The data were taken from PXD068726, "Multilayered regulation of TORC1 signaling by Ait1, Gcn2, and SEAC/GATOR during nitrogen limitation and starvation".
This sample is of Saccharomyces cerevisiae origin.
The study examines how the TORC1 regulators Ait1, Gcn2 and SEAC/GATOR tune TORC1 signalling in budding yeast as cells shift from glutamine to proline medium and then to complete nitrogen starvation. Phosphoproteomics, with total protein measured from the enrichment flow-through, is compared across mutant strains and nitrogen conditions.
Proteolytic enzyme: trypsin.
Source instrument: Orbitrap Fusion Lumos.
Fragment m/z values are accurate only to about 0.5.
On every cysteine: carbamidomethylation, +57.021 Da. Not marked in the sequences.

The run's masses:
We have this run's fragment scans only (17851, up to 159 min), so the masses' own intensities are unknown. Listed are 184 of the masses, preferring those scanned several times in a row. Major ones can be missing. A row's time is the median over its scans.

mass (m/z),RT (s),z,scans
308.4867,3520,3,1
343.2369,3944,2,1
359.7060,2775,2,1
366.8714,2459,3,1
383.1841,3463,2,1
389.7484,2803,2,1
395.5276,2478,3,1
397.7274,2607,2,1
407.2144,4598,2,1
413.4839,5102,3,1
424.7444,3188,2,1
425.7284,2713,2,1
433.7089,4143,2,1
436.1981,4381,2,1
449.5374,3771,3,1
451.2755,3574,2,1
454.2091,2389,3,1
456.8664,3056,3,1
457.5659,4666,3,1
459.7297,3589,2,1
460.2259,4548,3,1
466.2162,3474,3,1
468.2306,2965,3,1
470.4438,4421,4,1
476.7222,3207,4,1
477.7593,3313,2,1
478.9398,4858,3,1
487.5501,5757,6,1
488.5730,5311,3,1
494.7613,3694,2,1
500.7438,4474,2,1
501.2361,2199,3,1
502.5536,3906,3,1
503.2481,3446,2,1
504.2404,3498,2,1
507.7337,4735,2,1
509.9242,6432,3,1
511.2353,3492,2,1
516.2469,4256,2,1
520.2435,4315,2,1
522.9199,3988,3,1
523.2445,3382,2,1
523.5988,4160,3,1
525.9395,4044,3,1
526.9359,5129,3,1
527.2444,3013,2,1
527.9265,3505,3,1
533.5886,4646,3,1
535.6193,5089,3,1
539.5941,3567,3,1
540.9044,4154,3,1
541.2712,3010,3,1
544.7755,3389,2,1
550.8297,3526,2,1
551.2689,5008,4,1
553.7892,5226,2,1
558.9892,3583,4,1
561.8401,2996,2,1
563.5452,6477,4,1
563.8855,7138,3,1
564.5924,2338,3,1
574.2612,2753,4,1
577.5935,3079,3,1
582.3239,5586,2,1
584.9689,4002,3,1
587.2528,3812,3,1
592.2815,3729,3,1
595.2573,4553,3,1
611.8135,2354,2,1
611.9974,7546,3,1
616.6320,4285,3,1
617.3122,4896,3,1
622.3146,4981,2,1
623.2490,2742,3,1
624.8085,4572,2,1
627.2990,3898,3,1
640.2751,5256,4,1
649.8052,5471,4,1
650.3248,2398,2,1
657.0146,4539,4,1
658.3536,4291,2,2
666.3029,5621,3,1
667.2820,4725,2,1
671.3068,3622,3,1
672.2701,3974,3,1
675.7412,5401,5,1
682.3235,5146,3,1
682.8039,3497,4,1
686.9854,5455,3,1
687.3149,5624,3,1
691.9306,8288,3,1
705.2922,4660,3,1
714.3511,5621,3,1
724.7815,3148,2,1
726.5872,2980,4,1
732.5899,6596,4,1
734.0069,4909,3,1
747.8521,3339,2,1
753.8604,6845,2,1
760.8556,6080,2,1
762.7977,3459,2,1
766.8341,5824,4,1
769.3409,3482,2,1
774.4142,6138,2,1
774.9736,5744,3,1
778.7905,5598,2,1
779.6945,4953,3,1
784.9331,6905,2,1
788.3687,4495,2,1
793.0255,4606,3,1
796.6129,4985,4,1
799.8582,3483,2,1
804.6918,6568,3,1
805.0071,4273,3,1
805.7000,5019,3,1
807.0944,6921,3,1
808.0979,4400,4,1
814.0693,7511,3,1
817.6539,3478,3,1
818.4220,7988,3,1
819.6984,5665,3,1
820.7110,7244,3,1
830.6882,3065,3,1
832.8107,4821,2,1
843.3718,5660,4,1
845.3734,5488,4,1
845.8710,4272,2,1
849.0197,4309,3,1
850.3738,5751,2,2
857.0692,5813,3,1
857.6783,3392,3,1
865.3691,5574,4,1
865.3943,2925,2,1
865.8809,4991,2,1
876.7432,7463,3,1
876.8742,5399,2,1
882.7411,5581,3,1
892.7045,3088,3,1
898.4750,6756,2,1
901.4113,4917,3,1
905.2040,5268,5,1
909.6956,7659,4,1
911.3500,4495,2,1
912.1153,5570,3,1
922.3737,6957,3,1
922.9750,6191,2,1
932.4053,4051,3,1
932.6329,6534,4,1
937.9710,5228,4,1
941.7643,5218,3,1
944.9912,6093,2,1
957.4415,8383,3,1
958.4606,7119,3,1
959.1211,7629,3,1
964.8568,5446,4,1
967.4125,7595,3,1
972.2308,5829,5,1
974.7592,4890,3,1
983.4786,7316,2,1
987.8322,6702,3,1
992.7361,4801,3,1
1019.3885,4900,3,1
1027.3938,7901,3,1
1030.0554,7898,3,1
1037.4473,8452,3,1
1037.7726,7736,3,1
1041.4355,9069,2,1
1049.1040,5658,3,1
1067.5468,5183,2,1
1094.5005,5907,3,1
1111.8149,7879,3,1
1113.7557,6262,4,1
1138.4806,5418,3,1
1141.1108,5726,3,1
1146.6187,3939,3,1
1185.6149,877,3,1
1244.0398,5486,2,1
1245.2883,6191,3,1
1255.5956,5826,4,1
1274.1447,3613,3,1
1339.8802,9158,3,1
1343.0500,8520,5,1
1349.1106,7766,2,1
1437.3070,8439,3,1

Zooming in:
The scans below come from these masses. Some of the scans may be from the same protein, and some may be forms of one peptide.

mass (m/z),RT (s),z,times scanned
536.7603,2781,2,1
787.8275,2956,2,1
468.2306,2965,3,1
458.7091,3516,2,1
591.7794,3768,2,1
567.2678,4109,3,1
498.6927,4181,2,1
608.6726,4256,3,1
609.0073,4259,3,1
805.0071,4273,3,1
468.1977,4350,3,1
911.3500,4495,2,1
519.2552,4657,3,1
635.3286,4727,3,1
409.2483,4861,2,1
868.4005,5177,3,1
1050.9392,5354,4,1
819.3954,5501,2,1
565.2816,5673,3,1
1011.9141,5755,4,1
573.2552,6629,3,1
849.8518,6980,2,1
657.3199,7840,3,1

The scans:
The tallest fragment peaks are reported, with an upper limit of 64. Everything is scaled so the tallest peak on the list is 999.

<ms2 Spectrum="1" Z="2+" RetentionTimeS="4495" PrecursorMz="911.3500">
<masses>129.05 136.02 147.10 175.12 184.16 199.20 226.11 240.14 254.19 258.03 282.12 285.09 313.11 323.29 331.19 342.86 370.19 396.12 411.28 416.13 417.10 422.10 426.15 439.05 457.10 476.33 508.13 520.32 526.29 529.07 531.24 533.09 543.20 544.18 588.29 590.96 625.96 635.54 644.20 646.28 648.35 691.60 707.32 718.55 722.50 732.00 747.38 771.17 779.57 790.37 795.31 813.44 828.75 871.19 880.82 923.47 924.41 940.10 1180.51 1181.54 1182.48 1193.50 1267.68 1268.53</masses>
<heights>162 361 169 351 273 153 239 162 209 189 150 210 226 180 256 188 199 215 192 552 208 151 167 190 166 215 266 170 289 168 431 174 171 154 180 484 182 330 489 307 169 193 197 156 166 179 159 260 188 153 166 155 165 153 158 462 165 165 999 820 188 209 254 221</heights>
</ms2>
Peptide candidates:
* NS(+79.97)EGSSPCYNDDQIR (70%)
* NSEGS(+79.97)SPCYNDDQIR (15%)
* NSEGSS(+79.97)PCYNDDQIR (10%)
Too few site-determining ions to place the modification firmly.
Source protein: Activator of SKN7 protein 10 (ASK10, P48361)
What each peak is, assuming the first: [(175.12, "y1"), (416.13, "y3"), (531.24, "y4"), (646.28, "y5"), (923.47, "y7"), (1180.51, "y9"), (590.96, "y9 2+"), (1267.68, "y10"), (282.12, "b2"), (184.16, "b2-H3PO4"), (313.11, "b3-H3PO4"), (370.19, "b4-H3PO4"), (457.10, "b5-H3PO4"), (1193.50, "b11-H3PO4"), (254.19, "a2"), (136.02, "immonium Y"), (417.10, "y3 13C"), (924.41, "y7 13C"), (1181.54, "y9 13C"), (1268.53, "y10 13C")]

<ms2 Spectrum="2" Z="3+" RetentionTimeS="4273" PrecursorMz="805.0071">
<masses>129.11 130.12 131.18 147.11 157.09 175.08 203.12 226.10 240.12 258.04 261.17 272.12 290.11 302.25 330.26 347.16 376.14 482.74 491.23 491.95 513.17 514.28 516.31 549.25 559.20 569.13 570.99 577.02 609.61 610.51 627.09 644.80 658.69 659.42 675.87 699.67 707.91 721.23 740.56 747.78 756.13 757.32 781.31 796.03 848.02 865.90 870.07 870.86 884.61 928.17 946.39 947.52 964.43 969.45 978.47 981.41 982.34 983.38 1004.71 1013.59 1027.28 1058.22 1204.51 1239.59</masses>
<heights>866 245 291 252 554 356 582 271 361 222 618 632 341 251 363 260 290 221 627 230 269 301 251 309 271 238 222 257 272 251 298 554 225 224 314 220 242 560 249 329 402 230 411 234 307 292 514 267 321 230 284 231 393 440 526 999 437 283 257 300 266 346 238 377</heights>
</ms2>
Peptide candidates:
* SDSAS(+79.97)FLEEKEEPQENHDNK (85%)
* SDS(+79.97)ASFLEEKEEPQENHDNK (10%)
Too few site-determining ions to place the modification firmly.
Source protein: Heterogeneous nuclear rnp K-like protein 2 (HEK2, P38199)
What each peak is, assuming the first: [(147.11, "y1"), (261.17, "y2"), (131.18, "y2 2+"), (376.14, "y3"), (513.17, "y4"), (981.41, "y8"), (491.23, "y8 2+"), (1239.59, "y10"), (870.07, "y14 2+"), (1027.28, "y16 2+"), (203.12, "b2"), (290.11, "b3"), (129.11, "y1-H2O"), (1013.59, "y17-H3PO4 2+"), (272.12, "b3-H2O"), (707.91, "b12-H2O 2+"), (175.08, "a2"), (982.34, "y8 13C")]

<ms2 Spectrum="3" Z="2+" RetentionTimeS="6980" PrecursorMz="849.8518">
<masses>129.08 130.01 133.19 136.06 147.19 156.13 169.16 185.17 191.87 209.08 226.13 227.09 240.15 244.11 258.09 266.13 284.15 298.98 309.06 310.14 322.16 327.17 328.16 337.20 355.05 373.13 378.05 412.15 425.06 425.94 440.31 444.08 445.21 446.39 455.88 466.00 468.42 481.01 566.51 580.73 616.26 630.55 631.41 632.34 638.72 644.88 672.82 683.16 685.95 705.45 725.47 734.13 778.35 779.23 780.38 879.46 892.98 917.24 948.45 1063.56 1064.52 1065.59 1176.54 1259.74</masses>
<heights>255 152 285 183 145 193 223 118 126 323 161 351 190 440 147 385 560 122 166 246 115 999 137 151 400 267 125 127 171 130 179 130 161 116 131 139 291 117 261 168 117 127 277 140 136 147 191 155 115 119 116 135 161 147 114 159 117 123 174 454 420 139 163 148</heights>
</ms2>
Peptide candidates:
* DQT(+79.97)IDS(+79.97)TFYLAHK (90%)
* DQT(+79.97)IDST(+79.97)FYLAHK (5%)
Too few site-determining ions to place the modification firmly.
Source protein: Protein NSG2 (NSG2, P53898)
What each peak is, assuming the first: [(147.19, "y1"), (284.15, "y2"), (355.05, "y3"), (468.42, "y4"), (631.41, "y5"), (778.35, "y6"), (879.46, "y7"), (244.11, "b2"), (425.06, "b3"), (129.08, "y1-H2O"), (266.13, "y2-H2O"), (337.20, "y3-H2O"), (948.45, "y8-H3PO4"), (1063.56, "y9-H3PO4"), (1176.54, "y10-H3PO4"), (226.13, "b2-H2O"), (227.09, "b2-NH3"), (327.17, "b3-H3PO4"), (440.31, "b4-H3PO4 or y7 2+"), (136.06, "immonium Y"), (632.34, "y5 13C")]

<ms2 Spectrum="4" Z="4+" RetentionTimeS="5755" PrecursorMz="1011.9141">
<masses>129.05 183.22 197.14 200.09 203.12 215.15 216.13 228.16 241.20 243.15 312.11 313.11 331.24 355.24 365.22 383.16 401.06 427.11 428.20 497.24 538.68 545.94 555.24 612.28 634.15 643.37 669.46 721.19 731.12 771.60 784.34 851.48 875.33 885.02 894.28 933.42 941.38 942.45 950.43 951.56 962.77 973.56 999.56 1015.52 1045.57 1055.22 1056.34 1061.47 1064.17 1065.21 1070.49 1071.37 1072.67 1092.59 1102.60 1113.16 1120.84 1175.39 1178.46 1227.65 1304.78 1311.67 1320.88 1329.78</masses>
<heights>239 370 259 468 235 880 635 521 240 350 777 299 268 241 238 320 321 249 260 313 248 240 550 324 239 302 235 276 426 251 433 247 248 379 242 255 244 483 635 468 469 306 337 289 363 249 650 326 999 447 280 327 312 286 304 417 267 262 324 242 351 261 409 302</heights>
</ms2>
Peptide candidates:
* ELSANDGCLNTDSDTNININDDDHYS(+79.97)GDDNDGHLTK (85%)
* ELSANDGCLNTDSDTNININDDDHY(+79.97)SGDDNDGHLTK (5%)
Too few site-determining ions to place the modification firmly.
Source protein: SNF1-activating kinase 1 (SAK1, P38990)
What each peak is, assuming the first: [(555.24, "y5"), (784.34, "y7"), (1071.37, "y10"), (885.02, "y15 2+"), (999.56, "y17 2+"), (1113.16, "y19 2+"), (243.15, "b2"), (401.06, "b4"), (1175.39, "b11"), (129.05, "y1-H2O"), (312.11, "b3-H2O"), (383.16, "b4-H2O"), (1015.52, "b19-H2O 2+"), (1072.67, "b20-H2O 2+"), (215.15, "a2"), (942.45, "y16 2+ or b9-H2O"), (1056.34, "y18 2+ or b10-H2O")]

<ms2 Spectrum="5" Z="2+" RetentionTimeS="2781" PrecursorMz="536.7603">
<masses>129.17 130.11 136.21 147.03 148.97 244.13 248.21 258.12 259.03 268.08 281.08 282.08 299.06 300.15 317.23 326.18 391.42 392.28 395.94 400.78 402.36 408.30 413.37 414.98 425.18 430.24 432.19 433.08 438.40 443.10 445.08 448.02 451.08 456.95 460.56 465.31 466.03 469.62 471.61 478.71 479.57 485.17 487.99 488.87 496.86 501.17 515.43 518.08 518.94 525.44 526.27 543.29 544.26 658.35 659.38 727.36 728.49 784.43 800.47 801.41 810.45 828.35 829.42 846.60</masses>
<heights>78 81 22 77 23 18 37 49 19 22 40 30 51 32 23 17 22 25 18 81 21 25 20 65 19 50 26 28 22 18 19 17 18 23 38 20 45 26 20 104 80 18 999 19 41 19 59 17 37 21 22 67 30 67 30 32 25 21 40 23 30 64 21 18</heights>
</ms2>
Peptide candidates:
* RSVSIDS(+79.97)TK (85%)
* RSVSIDST(+79.97)K (10%)
Too few site-determining ions to place the modification firmly.
Source protein: Protein NSG2 (NSG2, P53898)
What each peak is, assuming the first: [(147.03, "y1"), (248.21, "y2"), (430.24, "b4"), (543.29, "b5"), (658.35, "b6"), (130.11, "y1-NH3"), (317.23, "y3-H3PO4"), (432.19, "y4-H3PO4"), (326.18, "b3-NH3"), (526.27, "b5-NH3"), (727.36, "b7-H3PO4"), (828.35, "b8-H3PO4"), (487.99, "precursor-H3PO4 2+"), (544.26, "b5 13C"), (659.38, "b6 13C")]

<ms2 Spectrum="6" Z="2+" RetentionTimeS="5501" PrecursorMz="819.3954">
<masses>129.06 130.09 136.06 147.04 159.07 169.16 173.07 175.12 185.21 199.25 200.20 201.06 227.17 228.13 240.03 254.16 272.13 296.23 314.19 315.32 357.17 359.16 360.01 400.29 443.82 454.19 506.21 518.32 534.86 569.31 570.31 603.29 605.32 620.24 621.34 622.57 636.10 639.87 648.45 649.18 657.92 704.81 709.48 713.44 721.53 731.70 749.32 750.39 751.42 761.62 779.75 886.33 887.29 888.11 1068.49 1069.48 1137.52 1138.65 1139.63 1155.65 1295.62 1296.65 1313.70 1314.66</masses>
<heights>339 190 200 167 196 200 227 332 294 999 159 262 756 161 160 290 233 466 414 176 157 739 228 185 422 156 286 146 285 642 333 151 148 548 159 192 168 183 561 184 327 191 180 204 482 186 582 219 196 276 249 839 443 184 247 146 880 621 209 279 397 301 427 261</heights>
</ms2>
Peptide candidates:
* ILSASS(+79.97)IHENFPSR (55%)
* ILSAS(+79.97)SIHENFPSR (30%)
* ILS(+79.97)ASSIHENFPSR (10%)
Too few site-determining ions to place the modification firmly.
Source protein: Protein NSG2 (NSG2, P53898)
What each peak is, assuming the first: [(175.12, "y1"), (359.16, "y3"), (506.21, "y4"), (620.24, "y5"), (749.32, "y6"), (886.33, "y7"), (443.82, "y7 2+"), (227.17, "b2"), (314.19, "b3"), (603.29, "y5-NH3"), (1068.49, "y9-H3PO4"), (534.86, "y9-H3PO4 2+"), (1155.65, "y10-H3PO4"), (1313.70, "y12-H3PO4"), (296.23, "b3-H2O"), (454.19, "b5-H2O"), (639.87, "b12-H3PO4 2+"), (199.25, "a2"), (357.17, "a4"), (360.01, "y3 13C"), (621.34, "y5 13C"), (750.39, "y6 13C"), (887.29, "y7 13C"), (1069.48, "y9-H3PO4 13C"), (1314.66, "y12-H3PO4 13C")]

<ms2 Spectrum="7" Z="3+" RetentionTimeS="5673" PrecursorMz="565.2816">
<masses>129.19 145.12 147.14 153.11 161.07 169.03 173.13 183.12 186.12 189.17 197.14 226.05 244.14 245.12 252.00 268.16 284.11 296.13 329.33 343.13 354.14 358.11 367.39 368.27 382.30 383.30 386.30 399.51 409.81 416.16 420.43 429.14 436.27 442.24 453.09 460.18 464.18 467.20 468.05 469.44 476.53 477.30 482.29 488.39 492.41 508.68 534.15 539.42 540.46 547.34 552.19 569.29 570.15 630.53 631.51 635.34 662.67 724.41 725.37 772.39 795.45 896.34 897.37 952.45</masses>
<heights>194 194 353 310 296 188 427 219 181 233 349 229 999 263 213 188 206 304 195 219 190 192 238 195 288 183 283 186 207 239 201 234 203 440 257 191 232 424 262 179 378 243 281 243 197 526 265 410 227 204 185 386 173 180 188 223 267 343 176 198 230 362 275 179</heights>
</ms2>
Peptide candidates:
* STSAGNS(+79.97)ITANAPVVPK (70%)
* STS(+79.97)AGNSITANAPVVPK (15%)
* STSAGNSIT(+79.97)ANAPVVPK (5%)
Too few site-determining ions to place the modification firmly.
Source protein: Activator of SKN7 protein 10 (ASK10, P48361)
What each peak is, assuming the first: [(147.14, "y1"), (244.14, "y2"), (343.13, "y3"), (442.24, "y4"), (539.42, "y5"), (724.41, "y7"), (795.45, "y8"), (189.17, "b2"), (569.29, "b12-H2O 2+"), (161.07, "a2")]

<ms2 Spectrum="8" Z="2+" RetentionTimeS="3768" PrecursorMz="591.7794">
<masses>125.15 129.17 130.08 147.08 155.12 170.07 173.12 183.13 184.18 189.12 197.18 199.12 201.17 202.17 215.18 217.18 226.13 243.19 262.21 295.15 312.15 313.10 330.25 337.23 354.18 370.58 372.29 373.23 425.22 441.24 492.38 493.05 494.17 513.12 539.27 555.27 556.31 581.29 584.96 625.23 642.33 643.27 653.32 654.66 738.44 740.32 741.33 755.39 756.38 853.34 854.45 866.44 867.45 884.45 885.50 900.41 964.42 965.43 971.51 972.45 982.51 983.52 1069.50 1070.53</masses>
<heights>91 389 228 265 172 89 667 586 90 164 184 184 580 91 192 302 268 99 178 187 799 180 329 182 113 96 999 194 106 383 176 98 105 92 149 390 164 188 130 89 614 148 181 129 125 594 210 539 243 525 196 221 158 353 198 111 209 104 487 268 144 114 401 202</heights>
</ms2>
Peptide candidates:
* LSELSNS(+79.97)PQK (99%)
Source protein: SNF1-activating kinase 1 (SAK1, P38990)
What each peak is: [(147.08, "y1"), (372.29, "y3"), (539.27, "y4"), (653.32, "y5"), (740.32, "y6"), (853.34, "y7"), (982.51, "y8"), (1069.50, "y9"), (201.17, "b2"), (330.25, "b3"), (129.17, "y1-H2O"), (354.18, "y3-H2O"), (441.24, "y4-H3PO4"), (555.27, "y5-H3PO4"), (642.33, "y6-H3PO4"), (755.39, "y7-H3PO4"), (884.45, "y8-H3PO4"), (964.42, "y8-H2O"), (971.51, "y9-H3PO4"), (183.13, "b2-H2O"), (312.15, "b3-H2O"), (425.22, "b4-H2O"), (173.12, "a2"), (373.23, "y3 13C"), (556.31, "y5-H3PO4 13C"), (643.27, "y6-H3PO4 13C"), (741.33, "y6 13C"), (756.38, "y7-H3PO4 13C"), (854.45, "y7 13C"), (885.50, "y8-H3PO4 13C"), (972.45, "y9-H3PO4 13C"), (983.52, "y8 13C"), (1070.53, "y9 13C")]

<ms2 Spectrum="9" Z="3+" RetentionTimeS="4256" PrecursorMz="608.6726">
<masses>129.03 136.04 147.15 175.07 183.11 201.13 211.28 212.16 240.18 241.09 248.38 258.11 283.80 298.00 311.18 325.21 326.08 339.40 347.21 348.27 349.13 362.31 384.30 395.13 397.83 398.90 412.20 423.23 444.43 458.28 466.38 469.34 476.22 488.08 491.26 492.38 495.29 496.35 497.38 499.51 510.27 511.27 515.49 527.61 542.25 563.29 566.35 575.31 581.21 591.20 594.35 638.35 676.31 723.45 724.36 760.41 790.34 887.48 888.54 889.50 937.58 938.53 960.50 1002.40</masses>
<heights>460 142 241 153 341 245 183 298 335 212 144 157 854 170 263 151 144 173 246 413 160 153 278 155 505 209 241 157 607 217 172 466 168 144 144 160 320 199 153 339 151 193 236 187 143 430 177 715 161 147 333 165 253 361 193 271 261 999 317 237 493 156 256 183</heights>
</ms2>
Peptide candidates:
* RVKPIEVDPNLSEAEK (99%)
Source protein: General amino-acid permease GAP1 (GAP1, P19145)
What each peak is: [(147.15, "y1"), (347.21, "y3"), (476.22, "y4"), (563.29, "y5"), (676.31, "y6"), (790.34, "y7"), (887.48, "y8"), (444.43, "y8 2+"), (1002.40, "y9"), (384.30, "b3"), (594.35, "b5"), (298.00, "b5 2+"), (723.45, "b6"), (362.31, "b6 2+"), (937.58, "b8"), (469.34, "b8 2+"), (575.31, "b10 2+"), (258.11, "y2-H2O"), (458.28, "y4-H2O"), (724.36, "b6 13C"), (888.54, "y8 13C"), (938.53, "b8 13C")]

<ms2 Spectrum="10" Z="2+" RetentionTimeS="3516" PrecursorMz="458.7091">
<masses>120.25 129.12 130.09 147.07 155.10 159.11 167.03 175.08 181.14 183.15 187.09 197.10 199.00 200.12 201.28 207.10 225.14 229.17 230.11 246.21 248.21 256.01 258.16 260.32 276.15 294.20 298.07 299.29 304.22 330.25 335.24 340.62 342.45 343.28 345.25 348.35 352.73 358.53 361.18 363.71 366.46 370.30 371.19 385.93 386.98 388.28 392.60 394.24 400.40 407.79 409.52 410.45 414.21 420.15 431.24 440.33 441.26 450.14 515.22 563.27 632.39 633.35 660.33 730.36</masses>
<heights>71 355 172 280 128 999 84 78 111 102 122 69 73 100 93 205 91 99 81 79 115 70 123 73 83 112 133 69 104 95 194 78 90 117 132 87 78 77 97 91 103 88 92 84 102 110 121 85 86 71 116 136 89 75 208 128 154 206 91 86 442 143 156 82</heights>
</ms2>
Peptide candidates:
* SVS(+79.97)IDSTK (98%)
Source protein: Protein NSG2 (NSG2, P53898)
What each peak is: [(147.07, "y1"), (248.21, "y2"), (335.24, "y3"), (563.27, "y5"), (730.36, "y6"), (187.09, "b2"), (129.12, "y1-H2O"), (632.39, "y6-H3PO4"), (256.01, "b3-H3PO4"), (159.11, "a2"), (633.35, "y6-H3PO4 13C")]

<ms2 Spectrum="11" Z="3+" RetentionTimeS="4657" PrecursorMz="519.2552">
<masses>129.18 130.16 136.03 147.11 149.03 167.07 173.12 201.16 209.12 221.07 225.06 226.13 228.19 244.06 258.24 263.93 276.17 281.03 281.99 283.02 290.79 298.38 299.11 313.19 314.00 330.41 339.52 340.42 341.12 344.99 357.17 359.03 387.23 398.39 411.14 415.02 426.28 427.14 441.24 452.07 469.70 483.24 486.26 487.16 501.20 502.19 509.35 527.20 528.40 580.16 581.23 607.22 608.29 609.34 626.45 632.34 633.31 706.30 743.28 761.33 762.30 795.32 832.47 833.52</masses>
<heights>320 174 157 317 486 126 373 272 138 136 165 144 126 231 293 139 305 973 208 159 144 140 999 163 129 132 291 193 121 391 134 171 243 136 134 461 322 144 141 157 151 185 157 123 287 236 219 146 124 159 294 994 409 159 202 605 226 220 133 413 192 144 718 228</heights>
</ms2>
Peptide candidates:
* SRS(+79.97)LTVAELNEEK (65%)
* S(+79.97)RSLTVAELNEEK (30%)
Too few site-determining ions to place the modification firmly.
Source protein: SNF1-activating kinase 1 (SAK1, P38990)
What each peak is, assuming the first: [(147.11, "y1"), (276.17, "y2"), (632.34, "y5"), (761.33, "y6"), (832.47, "y7"), (244.06, "b2"), (411.14, "b3"), (795.32, "b7"), (398.39, "b7 2+"), (129.18, "y1-H2O"), (387.23, "y3-H2O"), (501.20, "y4-H2O"), (426.28, "b4-H3PO4"), (607.22, "b5-H2O"), (706.30, "b6-H2O"), (313.19, "b3-H3PO4 or b5 2+"), (527.20, "b5-H3PO4 or b10-H3PO4 2+"), (608.29, "b5-H2O 13C"), (633.31, "y5 13C"), (762.30, "y6 13C"), (833.52, "y7 13C")]

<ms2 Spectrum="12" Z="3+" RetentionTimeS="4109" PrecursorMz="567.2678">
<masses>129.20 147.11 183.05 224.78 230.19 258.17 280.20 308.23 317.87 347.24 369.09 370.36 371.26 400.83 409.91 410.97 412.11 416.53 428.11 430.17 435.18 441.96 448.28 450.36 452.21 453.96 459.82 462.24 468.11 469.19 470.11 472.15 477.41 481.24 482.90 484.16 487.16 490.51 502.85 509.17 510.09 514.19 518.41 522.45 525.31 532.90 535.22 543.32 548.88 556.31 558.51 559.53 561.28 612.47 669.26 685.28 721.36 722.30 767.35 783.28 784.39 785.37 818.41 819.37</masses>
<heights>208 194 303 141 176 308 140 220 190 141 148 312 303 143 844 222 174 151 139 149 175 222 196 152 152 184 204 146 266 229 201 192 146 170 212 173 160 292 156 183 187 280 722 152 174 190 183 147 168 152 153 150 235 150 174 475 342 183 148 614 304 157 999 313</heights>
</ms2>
Peptide candidates:
* KTNS(+79.97)TGNVPCLTAEK (60%)
* KTNST(+79.97)GNVPCLTAEK (20%)
* KT(+79.97)NSTGNVPCLTAEK (20%)
Too few site-determining ions to place the modification firmly.
Source protein: Activator of SKN7 protein 10 (ASK10, P48361)
What each peak is, assuming the first: [(147.11, "y1"), (347.24, "y3"), (448.28, "y4"), (224.78, "y4 2+"), (561.28, "y5"), (721.36, "y6"), (818.41, "y7"), (409.91, "y7 2+"), (230.19, "b2"), (669.26, "b6"), (783.28, "b7"), (441.96, "b8 2+"), (490.51, "b9 2+"), (543.32, "y5-H2O"), (685.28, "b7-H3PO4"), (722.30, "y6 13C"), (784.39, "b7 13C"), (819.37, "y7 13C")]

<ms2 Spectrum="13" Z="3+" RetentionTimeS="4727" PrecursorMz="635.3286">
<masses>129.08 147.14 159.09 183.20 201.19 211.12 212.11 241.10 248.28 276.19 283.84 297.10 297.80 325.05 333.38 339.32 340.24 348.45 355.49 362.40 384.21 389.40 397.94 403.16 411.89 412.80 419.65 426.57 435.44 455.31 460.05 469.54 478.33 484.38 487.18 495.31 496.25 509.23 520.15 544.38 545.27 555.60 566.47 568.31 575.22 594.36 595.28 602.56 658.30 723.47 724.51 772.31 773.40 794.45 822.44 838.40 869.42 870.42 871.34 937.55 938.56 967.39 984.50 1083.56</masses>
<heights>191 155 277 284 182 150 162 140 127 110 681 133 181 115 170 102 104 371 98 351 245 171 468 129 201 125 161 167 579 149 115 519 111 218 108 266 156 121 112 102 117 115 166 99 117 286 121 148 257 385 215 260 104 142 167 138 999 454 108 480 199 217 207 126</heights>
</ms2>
Compared with scan 9, the neutral mass is about 79.97 Da heavier. Shared peaks include scan 9's b3, b5, b5 2+, b6, b6 2+, b8, b8 2+ and y1. Moved by the same mass, divided by the ion's charge: scan 9's y8 to 967.39, y8 2+ to 484.38.
Peptide candidates:
* RVKPIEVDPNLS(+79.97)EAEK (99%)
Source protein: General amino-acid permease GAP1 (GAP1, P19145)
What each peak is: [(147.14, "y1"), (276.19, "y2"), (967.39, "y8"), (484.38, "y8 2+"), (384.21, "b3"), (594.36, "b5"), (297.80, "b5 2+"), (723.47, "b6"), (362.40, "b6 2+"), (822.44, "b7"), (411.89, "b7 2+"), (937.55, "b8"), (469.54, "b8 2+"), (545.27, "y5-H3PO4"), (658.30, "y6-H3PO4"), (772.31, "y7-H3PO4"), (869.42, "y8-H3PO4"), (435.44, "y8-H3PO4 2+"), (984.50, "y9-H3PO4"), (1083.56, "y10-H3PO4"), (129.08, "a1 or y1-H2O"), (595.28, "b5 13C"), (724.51, "b6 13C"), (773.40, "y7-H3PO4 13C"), (938.56, "b8 13C")]

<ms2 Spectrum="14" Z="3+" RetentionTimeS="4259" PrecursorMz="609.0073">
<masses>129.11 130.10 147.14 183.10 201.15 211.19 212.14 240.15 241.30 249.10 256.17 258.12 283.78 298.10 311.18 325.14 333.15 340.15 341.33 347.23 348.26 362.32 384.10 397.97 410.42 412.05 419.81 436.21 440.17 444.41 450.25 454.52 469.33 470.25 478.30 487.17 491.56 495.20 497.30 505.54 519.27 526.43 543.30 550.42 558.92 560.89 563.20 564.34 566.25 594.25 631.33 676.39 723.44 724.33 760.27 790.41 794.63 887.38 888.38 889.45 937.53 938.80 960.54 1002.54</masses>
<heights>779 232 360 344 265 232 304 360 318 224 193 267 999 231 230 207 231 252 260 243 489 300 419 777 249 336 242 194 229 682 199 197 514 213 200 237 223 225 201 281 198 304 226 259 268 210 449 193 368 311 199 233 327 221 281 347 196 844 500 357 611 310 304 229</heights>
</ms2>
Peptide candidates:
* RVKPIEVDPNLSEAEK selected as M+1 (99%)
Source protein: General amino-acid permease GAP1 (GAP1, P19145)
What each peak is: [(147.14, "y1"), (347.23, "y3"), (563.20, "y5"), (676.39, "y6"), (790.41, "y7"), (887.38, "y8"), (444.41, "y8 2+"), (1002.54, "y9"), (256.17, "b2"), (594.25, "b5"), (723.44, "b6"), (362.32, "b6 2+"), (937.53, "b8"), (469.33, "b8 2+"), (631.33, "b11 2+"), (258.12, "y2-H2O"), (129.11, "a1 or y1-H2O"), (564.34, "y5 13C"), (888.38, "y8 13C")]

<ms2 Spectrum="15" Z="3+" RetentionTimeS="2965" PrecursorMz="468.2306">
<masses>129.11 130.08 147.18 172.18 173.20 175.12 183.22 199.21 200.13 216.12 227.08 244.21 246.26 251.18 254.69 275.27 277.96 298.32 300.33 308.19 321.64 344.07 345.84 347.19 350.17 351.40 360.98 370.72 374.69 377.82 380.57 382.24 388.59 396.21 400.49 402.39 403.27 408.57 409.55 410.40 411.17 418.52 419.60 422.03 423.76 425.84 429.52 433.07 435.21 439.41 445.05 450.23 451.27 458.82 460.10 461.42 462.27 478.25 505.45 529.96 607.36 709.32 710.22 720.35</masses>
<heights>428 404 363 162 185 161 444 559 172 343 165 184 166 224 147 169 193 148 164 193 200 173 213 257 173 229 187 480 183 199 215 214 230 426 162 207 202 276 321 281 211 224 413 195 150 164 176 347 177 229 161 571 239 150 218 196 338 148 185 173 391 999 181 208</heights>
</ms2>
Peptide candidates:
* EVLHCNSTDTVK (90%)
Source protein: UBX domain-containing protein 1 (SHP1, P34223)
What each peak is: [(147.18, "y1"), (246.26, "y2"), (347.19, "y3"), (462.27, "y4"), (129.11, "y1-H2O")]

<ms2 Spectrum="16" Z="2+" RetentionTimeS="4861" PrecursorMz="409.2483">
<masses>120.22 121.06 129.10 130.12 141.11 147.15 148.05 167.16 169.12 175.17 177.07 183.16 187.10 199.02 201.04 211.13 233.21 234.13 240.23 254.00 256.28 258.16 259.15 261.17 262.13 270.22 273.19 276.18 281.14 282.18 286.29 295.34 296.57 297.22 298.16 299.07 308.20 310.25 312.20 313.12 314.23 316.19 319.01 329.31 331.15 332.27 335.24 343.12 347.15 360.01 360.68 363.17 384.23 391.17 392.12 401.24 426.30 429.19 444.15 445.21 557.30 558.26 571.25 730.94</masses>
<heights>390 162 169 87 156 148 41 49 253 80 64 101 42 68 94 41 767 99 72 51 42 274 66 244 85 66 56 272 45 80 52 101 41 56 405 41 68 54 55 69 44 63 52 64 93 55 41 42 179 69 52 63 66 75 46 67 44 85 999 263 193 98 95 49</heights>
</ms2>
Peptide candidates:
* LFIPAEK (99%)
Source protein: General amino-acid permease GAP1 (GAP1, P19145)
What each peak is: [(147.15, "y1"), (276.18, "y2"), (347.15, "y3"), (444.15, "y4"), (557.30, "y5"), (261.17, "b2"), (129.10, "y1-H2O"), (258.16, "y2-H2O"), (426.30, "y4-H2O"), (233.21, "a2"), (120.22, "immonium F"), (445.21, "y4 13C")]

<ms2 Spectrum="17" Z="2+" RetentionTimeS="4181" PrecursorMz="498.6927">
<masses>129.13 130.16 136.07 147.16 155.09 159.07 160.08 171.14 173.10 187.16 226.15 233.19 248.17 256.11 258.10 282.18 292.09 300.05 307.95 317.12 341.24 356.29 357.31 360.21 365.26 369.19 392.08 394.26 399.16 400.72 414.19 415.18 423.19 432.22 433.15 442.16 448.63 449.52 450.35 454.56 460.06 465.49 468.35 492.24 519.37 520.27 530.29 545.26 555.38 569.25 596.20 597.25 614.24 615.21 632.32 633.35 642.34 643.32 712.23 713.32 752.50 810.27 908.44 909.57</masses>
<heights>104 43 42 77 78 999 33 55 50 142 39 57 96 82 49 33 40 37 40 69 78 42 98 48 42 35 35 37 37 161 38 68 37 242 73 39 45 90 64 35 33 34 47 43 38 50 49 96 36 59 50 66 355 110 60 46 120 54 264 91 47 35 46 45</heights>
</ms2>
Relative to scan 10, the neutral mass is about 79.97 Da heavier. Recurring here: scan 10's b2, y1 and y2. Moved by the same mass: scan 10's y3 to 415.18, y6 to 810.27.
Peptide candidates:
* SVS(+79.97)IDS(+79.97)TK (90%)
* SVS(+79.97)IDST(+79.97)K (5%)
Too few site-determining ions to place the modification firmly.
Source protein: Protein NSG2 (NSG2, P53898)
What each peak is, assuming the first: [(147.16, "y1"), (248.17, "y2"), (415.18, "y3"), (530.29, "y4"), (810.27, "y6"), (187.16, "b2"), (129.13, "y1-H2O"), (317.12, "y3-H3PO4"), (432.22, "y4-H3PO4"), (545.26, "y5-H3PO4"), (712.23, "y6-H3PO4"), (256.11, "b3-H3PO4"), (369.19, "b4-H3PO4"), (752.50, "b7-H3PO4"), (159.07, "a2"), (433.15, "y4-H3PO4 13C"), (713.32, "y6-H3PO4 13C")]

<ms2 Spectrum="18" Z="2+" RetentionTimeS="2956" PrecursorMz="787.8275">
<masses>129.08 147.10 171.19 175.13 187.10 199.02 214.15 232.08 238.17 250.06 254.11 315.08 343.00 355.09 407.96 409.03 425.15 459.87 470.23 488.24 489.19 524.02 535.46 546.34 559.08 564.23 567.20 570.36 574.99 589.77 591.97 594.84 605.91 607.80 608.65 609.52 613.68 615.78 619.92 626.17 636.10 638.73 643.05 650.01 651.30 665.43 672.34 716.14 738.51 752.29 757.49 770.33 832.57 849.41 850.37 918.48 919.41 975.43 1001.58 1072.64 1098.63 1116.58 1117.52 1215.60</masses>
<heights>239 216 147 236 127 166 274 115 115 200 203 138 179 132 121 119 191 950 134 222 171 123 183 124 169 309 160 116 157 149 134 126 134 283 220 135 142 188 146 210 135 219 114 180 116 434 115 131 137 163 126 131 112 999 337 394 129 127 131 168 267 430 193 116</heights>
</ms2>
Peptide candidates:
* SSGEPTS(+79.97)PSTSSNTR (95%)
Source protein: Heterogeneous nuclear rnp K-like protein 2 (HEK2, P38199)
What each peak is: [(564.23, "y5"), (665.43, "y6"), (752.29, "y7"), (849.41, "y8"), (607.80, "y11 2+"), (672.34, "y12 2+"), (232.08, "b3"), (1098.63, "b11"), (546.34, "y5-H2O"), (918.48, "y9-H3PO4"), (459.87, "y9-H3PO4 2+"), (1116.58, "y11-H3PO4"), (214.15, "b3-H2O"), (147.10, "a2"), (175.13, "b2 or y1"), (850.37, "y8 13C"), (919.41, "y9-H3PO4 13C")]

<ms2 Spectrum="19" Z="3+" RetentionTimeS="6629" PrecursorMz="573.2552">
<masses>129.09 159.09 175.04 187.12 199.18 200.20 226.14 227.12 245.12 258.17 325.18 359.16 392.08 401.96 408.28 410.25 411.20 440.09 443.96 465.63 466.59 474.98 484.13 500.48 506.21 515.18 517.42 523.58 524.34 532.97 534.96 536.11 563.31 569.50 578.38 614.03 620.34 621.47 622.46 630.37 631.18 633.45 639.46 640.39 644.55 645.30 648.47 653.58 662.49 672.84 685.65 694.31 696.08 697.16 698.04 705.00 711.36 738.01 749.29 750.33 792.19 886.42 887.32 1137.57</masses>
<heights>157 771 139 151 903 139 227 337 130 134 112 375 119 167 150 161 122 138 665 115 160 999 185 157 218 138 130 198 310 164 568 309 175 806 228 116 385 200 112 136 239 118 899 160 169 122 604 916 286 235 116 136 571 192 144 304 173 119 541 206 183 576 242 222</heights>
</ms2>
Peptide candidates:
* ILS(+79.97)ASS(+79.97)IHENFPSR (60%)
* ILS(+79.97)AS(+79.97)SIHENFPSR (25%)
* ILSAS(+79.97)S(+79.97)IHENFPSR (10%)
Too few site-determining ions to place the modification firmly.
Source protein: Protein NSG2 (NSG2, P53898)
What each peak is, assuming the first: [(175.04, "y1"), (359.16, "y3"), (506.21, "y4"), (620.34, "y5"), (749.29, "y6"), (886.42, "y7"), (443.96, "y7 2+"), (500.48, "y8 2+"), (227.12, "b2"), (245.12, "y2-NH3"), (534.96, "y9-H3PO4 2+"), (578.38, "y10-H3PO4 2+"), (631.18, "b11-H3PO4 2+"), (199.18, "a2"), (621.47, "y5 13C"), (750.33, "y6 13C"), (887.32, "y7 13C")]

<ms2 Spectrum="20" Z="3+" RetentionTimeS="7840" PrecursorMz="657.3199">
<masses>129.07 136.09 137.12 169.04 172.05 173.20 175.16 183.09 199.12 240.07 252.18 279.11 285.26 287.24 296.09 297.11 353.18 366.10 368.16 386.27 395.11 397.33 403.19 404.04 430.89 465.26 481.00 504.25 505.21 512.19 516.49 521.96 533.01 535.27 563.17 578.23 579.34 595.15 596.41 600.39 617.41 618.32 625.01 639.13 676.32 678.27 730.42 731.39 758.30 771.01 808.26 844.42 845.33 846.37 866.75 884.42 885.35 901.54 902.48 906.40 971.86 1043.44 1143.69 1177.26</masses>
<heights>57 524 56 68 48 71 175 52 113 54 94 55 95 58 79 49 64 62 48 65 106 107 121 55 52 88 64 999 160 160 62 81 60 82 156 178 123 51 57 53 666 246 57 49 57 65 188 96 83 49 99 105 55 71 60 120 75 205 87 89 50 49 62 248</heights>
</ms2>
Peptide candidates:
* VNT(+79.97)PAIDDYGNLITVER (98%)
Source protein: Activator of SKN7 protein 10 (ASK10, P48361)
What each peak is: [(175.16, "y1"), (403.19, "y3"), (504.25, "y4"), (617.41, "y5"), (730.42, "y6"), (844.42, "y7"), (901.54, "y8"), (533.01, "y9 2+"), (395.11, "b3"), (563.17, "b5"), (676.32, "b6"), (906.40, "b8"), (535.27, "b9 2+"), (386.27, "y3-NH3"), (600.39, "y5-NH3"), (884.42, "y8-NH3"), (465.26, "b5-H3PO4"), (578.23, "b6-H3PO4"), (136.09, "immonium Y"), (505.21, "y4 13C"), (618.32, "y5 13C"), (731.39, "y6 13C"), (845.33, "y7 13C"), (885.35, "y8-NH3 13C"), (902.48, "y8 13C")]

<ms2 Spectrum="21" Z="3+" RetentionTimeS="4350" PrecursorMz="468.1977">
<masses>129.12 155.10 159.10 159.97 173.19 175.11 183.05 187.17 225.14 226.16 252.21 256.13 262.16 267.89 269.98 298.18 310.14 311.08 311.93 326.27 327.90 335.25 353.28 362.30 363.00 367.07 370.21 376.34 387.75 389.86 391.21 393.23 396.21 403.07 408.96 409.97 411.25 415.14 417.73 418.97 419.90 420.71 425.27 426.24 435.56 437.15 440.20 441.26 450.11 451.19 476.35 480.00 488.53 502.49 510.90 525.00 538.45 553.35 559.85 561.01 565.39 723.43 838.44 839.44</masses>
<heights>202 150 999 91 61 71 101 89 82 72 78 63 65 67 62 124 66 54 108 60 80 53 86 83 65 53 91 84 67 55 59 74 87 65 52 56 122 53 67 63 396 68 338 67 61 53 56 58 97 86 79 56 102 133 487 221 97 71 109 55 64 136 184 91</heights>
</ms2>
Peptide candidates:
* SVS(+79.97)IDS(+79.97)TKYSR (50%)
* S(+79.97)VSIDS(+79.97)TKYSR (25%)
* SVS(+79.97)IDST(+79.97)KYSR (15%)
* S(+79.97)VSIDST(+79.97)KYSR (5%)
Too few site-determining ions to place the modification firmly.
Source protein: Protein NSG2 (NSG2, P53898)
What each peak is, assuming the first: [(175.11, "y1"), (262.16, "y2"), (425.27, "y3"), (553.35, "y4"), (327.90, "y5 2+"), (411.25, "y6 2+"), (187.17, "b2"), (723.43, "y6-H3PO4"), (362.30, "y6-H3PO4 2+"), (838.44, "y7-H3PO4"), (419.90, "y7-H3PO4 2+"), (476.35, "y8-H3PO4 2+"), (559.85, "y9-H3PO4 2+"), (256.13, "b3-H3PO4"), (159.10, "a2"), (426.24, "y3 13C"), (839.44, "y7-H3PO4 13C")]

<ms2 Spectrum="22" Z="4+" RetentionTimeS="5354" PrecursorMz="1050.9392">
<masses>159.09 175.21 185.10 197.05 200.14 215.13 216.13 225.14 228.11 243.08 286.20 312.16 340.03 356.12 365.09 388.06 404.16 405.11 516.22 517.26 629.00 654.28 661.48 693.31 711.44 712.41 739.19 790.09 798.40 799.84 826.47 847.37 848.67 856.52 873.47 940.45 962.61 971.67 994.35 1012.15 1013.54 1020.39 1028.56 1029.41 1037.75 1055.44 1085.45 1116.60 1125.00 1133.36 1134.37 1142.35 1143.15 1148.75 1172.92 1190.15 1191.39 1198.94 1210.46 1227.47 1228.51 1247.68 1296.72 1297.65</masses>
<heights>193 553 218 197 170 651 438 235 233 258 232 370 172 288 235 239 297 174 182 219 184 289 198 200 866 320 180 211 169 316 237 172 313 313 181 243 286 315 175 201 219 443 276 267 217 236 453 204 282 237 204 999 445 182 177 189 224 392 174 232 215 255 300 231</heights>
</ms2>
Compared with scan 4, this peptide measures about 156.10 Da heavier. Shared peaks include scan 4's b2. Moved by the same mass: scan 4's y5 to 711.44 (y6 here), y7 to 940.45 (y8 here), y10 to 1227.47 (y11 here).
Peptide candidates:
* ELSANDGCLNTDSDTNININDDDHYS(+79.97)GDDNDGHLTKR (98%)
Source protein: SNF1-activating kinase 1 (SAK1, P38990)
What each peak is: [(175.21, "y1"), (404.16, "y3"), (517.26, "y4"), (654.28, "y5"), (711.44, "y6"), (356.12, "y6 2+"), (826.47, "y7"), (940.45, "y8"), (1055.44, "y9"), (1227.47, "y11"), (1020.39, "y17 2+"), (1247.68, "y21 2+"), (243.08, "b2"), (847.37, "b8"), (286.20, "y2-NH3"), (693.31, "y6-H2O"), (1210.46, "y11-NH3"), (856.52, "y15-H3PO4 2+"), (1028.56, "y18-H3PO4 2+"), (225.14, "b2-H2O"), (312.16, "b3-H2O"), (215.13, "a2"), (1191.39, "y31 3+ or y20 2+"), (712.41, "y6 13C"), (1228.51, "y11 13C")]

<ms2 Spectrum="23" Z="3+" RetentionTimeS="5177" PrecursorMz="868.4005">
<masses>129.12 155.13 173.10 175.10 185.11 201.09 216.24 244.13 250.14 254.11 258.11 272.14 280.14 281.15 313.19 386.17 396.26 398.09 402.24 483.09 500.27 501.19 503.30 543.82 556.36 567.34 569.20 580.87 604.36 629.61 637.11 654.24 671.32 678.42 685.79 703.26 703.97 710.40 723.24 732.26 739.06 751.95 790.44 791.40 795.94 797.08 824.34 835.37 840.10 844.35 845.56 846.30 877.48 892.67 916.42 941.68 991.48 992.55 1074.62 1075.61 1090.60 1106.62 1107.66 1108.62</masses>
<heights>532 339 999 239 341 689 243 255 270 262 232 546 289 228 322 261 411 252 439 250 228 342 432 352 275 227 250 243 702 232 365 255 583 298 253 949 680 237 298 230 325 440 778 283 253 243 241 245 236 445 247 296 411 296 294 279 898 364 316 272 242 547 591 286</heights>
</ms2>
Peptide candidates:
* TVAADQSATAPSS(+79.97)PTM(+15.99)NSSVTTINR (70%)
* TVAADQSATAPS(+79.97)SPTM(+15.99)NSSVTTINR (15%)
* TVAADQSATAPSSPT(+79.97)M(+15.99)NSSVTTINR (10%)
Too few site-determining ions to place the modification firmly.
Source protein: Activator of SKN7 protein 10 (ASK10, P48361)
What each peak is, assuming the first: [(175.10, "y1"), (402.24, "y3"), (503.30, "y4"), (604.36, "y5"), (703.26, "y6"), (790.44, "y7"), (877.48, "y8"), (991.48, "y9"), (795.94, "y14 2+"), (844.35, "y15 2+"), (201.09, "b2"), (272.14, "b3"), (916.42, "b10"), (254.11, "b3-H2O"), (173.10, "a2"), (244.13, "a3"), (791.40, "y7 13C"), (992.55, "y9 13C")]

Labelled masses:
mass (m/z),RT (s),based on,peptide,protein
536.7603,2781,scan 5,RSVSIDS(+79.97)TK (site uncertain),NSG2
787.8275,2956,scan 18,SSGEPTS(+79.97)PSTSSNTR,HEK2
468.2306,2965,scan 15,EVLHCNSTDTVK,SHP1
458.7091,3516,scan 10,SVS(+79.97)IDSTK,NSG2
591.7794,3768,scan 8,LSELSNS(+79.97)PQK,SAK1
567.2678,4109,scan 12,KTNS(+79.97)TGNVPCLTAEK (site uncertain),ASK10
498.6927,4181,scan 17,SVS(+79.97)IDS(+79.97)TK (site uncertain),NSG2
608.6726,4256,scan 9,RVKPIEVDPNLSEAEK,GAP1
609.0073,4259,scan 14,RVKPIEVDPNLSEAEK selected as M+1,GAP1
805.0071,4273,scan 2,SDSAS(+79.97)FLEEKEEPQENHDNK (site uncertain),HEK2
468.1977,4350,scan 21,SVS(+79.97)IDS(+79.97)TKYSR (site uncertain),NSG2
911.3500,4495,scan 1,NS(+79.97)EGSSPCYNDDQIR (site uncertain),ASK10
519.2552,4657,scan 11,SRS(+79.97)LTVAELNEEK (site uncertain),SAK1
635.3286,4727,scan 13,RVKPIEVDPNLS(+79.97)EAEK,GAP1
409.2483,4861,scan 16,LFIPAEK,GAP1
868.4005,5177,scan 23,TVAADQSATAPSS(+79.97)PTM(+15.99)NSSVTTINR (site uncertain),ASK10
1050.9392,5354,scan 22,ELSANDGCLNTDSDTNININDDDHYS(+79.97)GDDNDGHLTKR,SAK1
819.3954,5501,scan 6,ILSASS(+79.97)IHENFPSR (site uncertain),NSG2
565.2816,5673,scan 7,STSAGNS(+79.97)ITANAPVVPK (site uncertain),ASK10
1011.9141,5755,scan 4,ELSANDGCLNTDSDTNININDDDHYS(+79.97)GDDNDGHLTK (site uncertain),SAK1
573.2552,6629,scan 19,ILS(+79.97)ASS(+79.97)IHENFPSR (site uncertain),NSG2
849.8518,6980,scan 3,DQT(+79.97)IDS(+79.97)TFYLAHK (site uncertain),NSG2
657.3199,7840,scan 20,VNT(+79.97)PAIDDYGNLITVER,ASK10

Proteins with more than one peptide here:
- Scans 1, 7, 12, 20 and 23: 5 peptides of Activator of SKN7 protein 10 (ASK10, P48361). These scans cover residues 806-822, 943-957, 983-999, 1009-1033 and 1042-1056 of its 1146 residues.
- Scans 2 and 18: 2 peptides of Heterogeneous nuclear rnp K-like protein 2 (HEK2, P38199). These scans cover residues 246-260 and 358-377 of its 381 residues.
- Scans 3, 5, 6, 10, 17, 19 and 21: 5 peptides of Protein NSG2 (NSG2, P53898). These scans cover residues 46-70 and 88-101 of its 299 residues.
- Scans 4, 8, 11 and 22: 4 peptides of SNF1-activating kinase 1 (SAK1, P38990). These scans cover residues 551-587, 960-969 and 1124-1136 of its 1142 residues.
- Scans 9, 13, 14 and 16: 2 peptides of General amino-acid permease GAP1 (GAP1, P19145). These scans cover residues 61-76 and 556-562 of its 602 residues.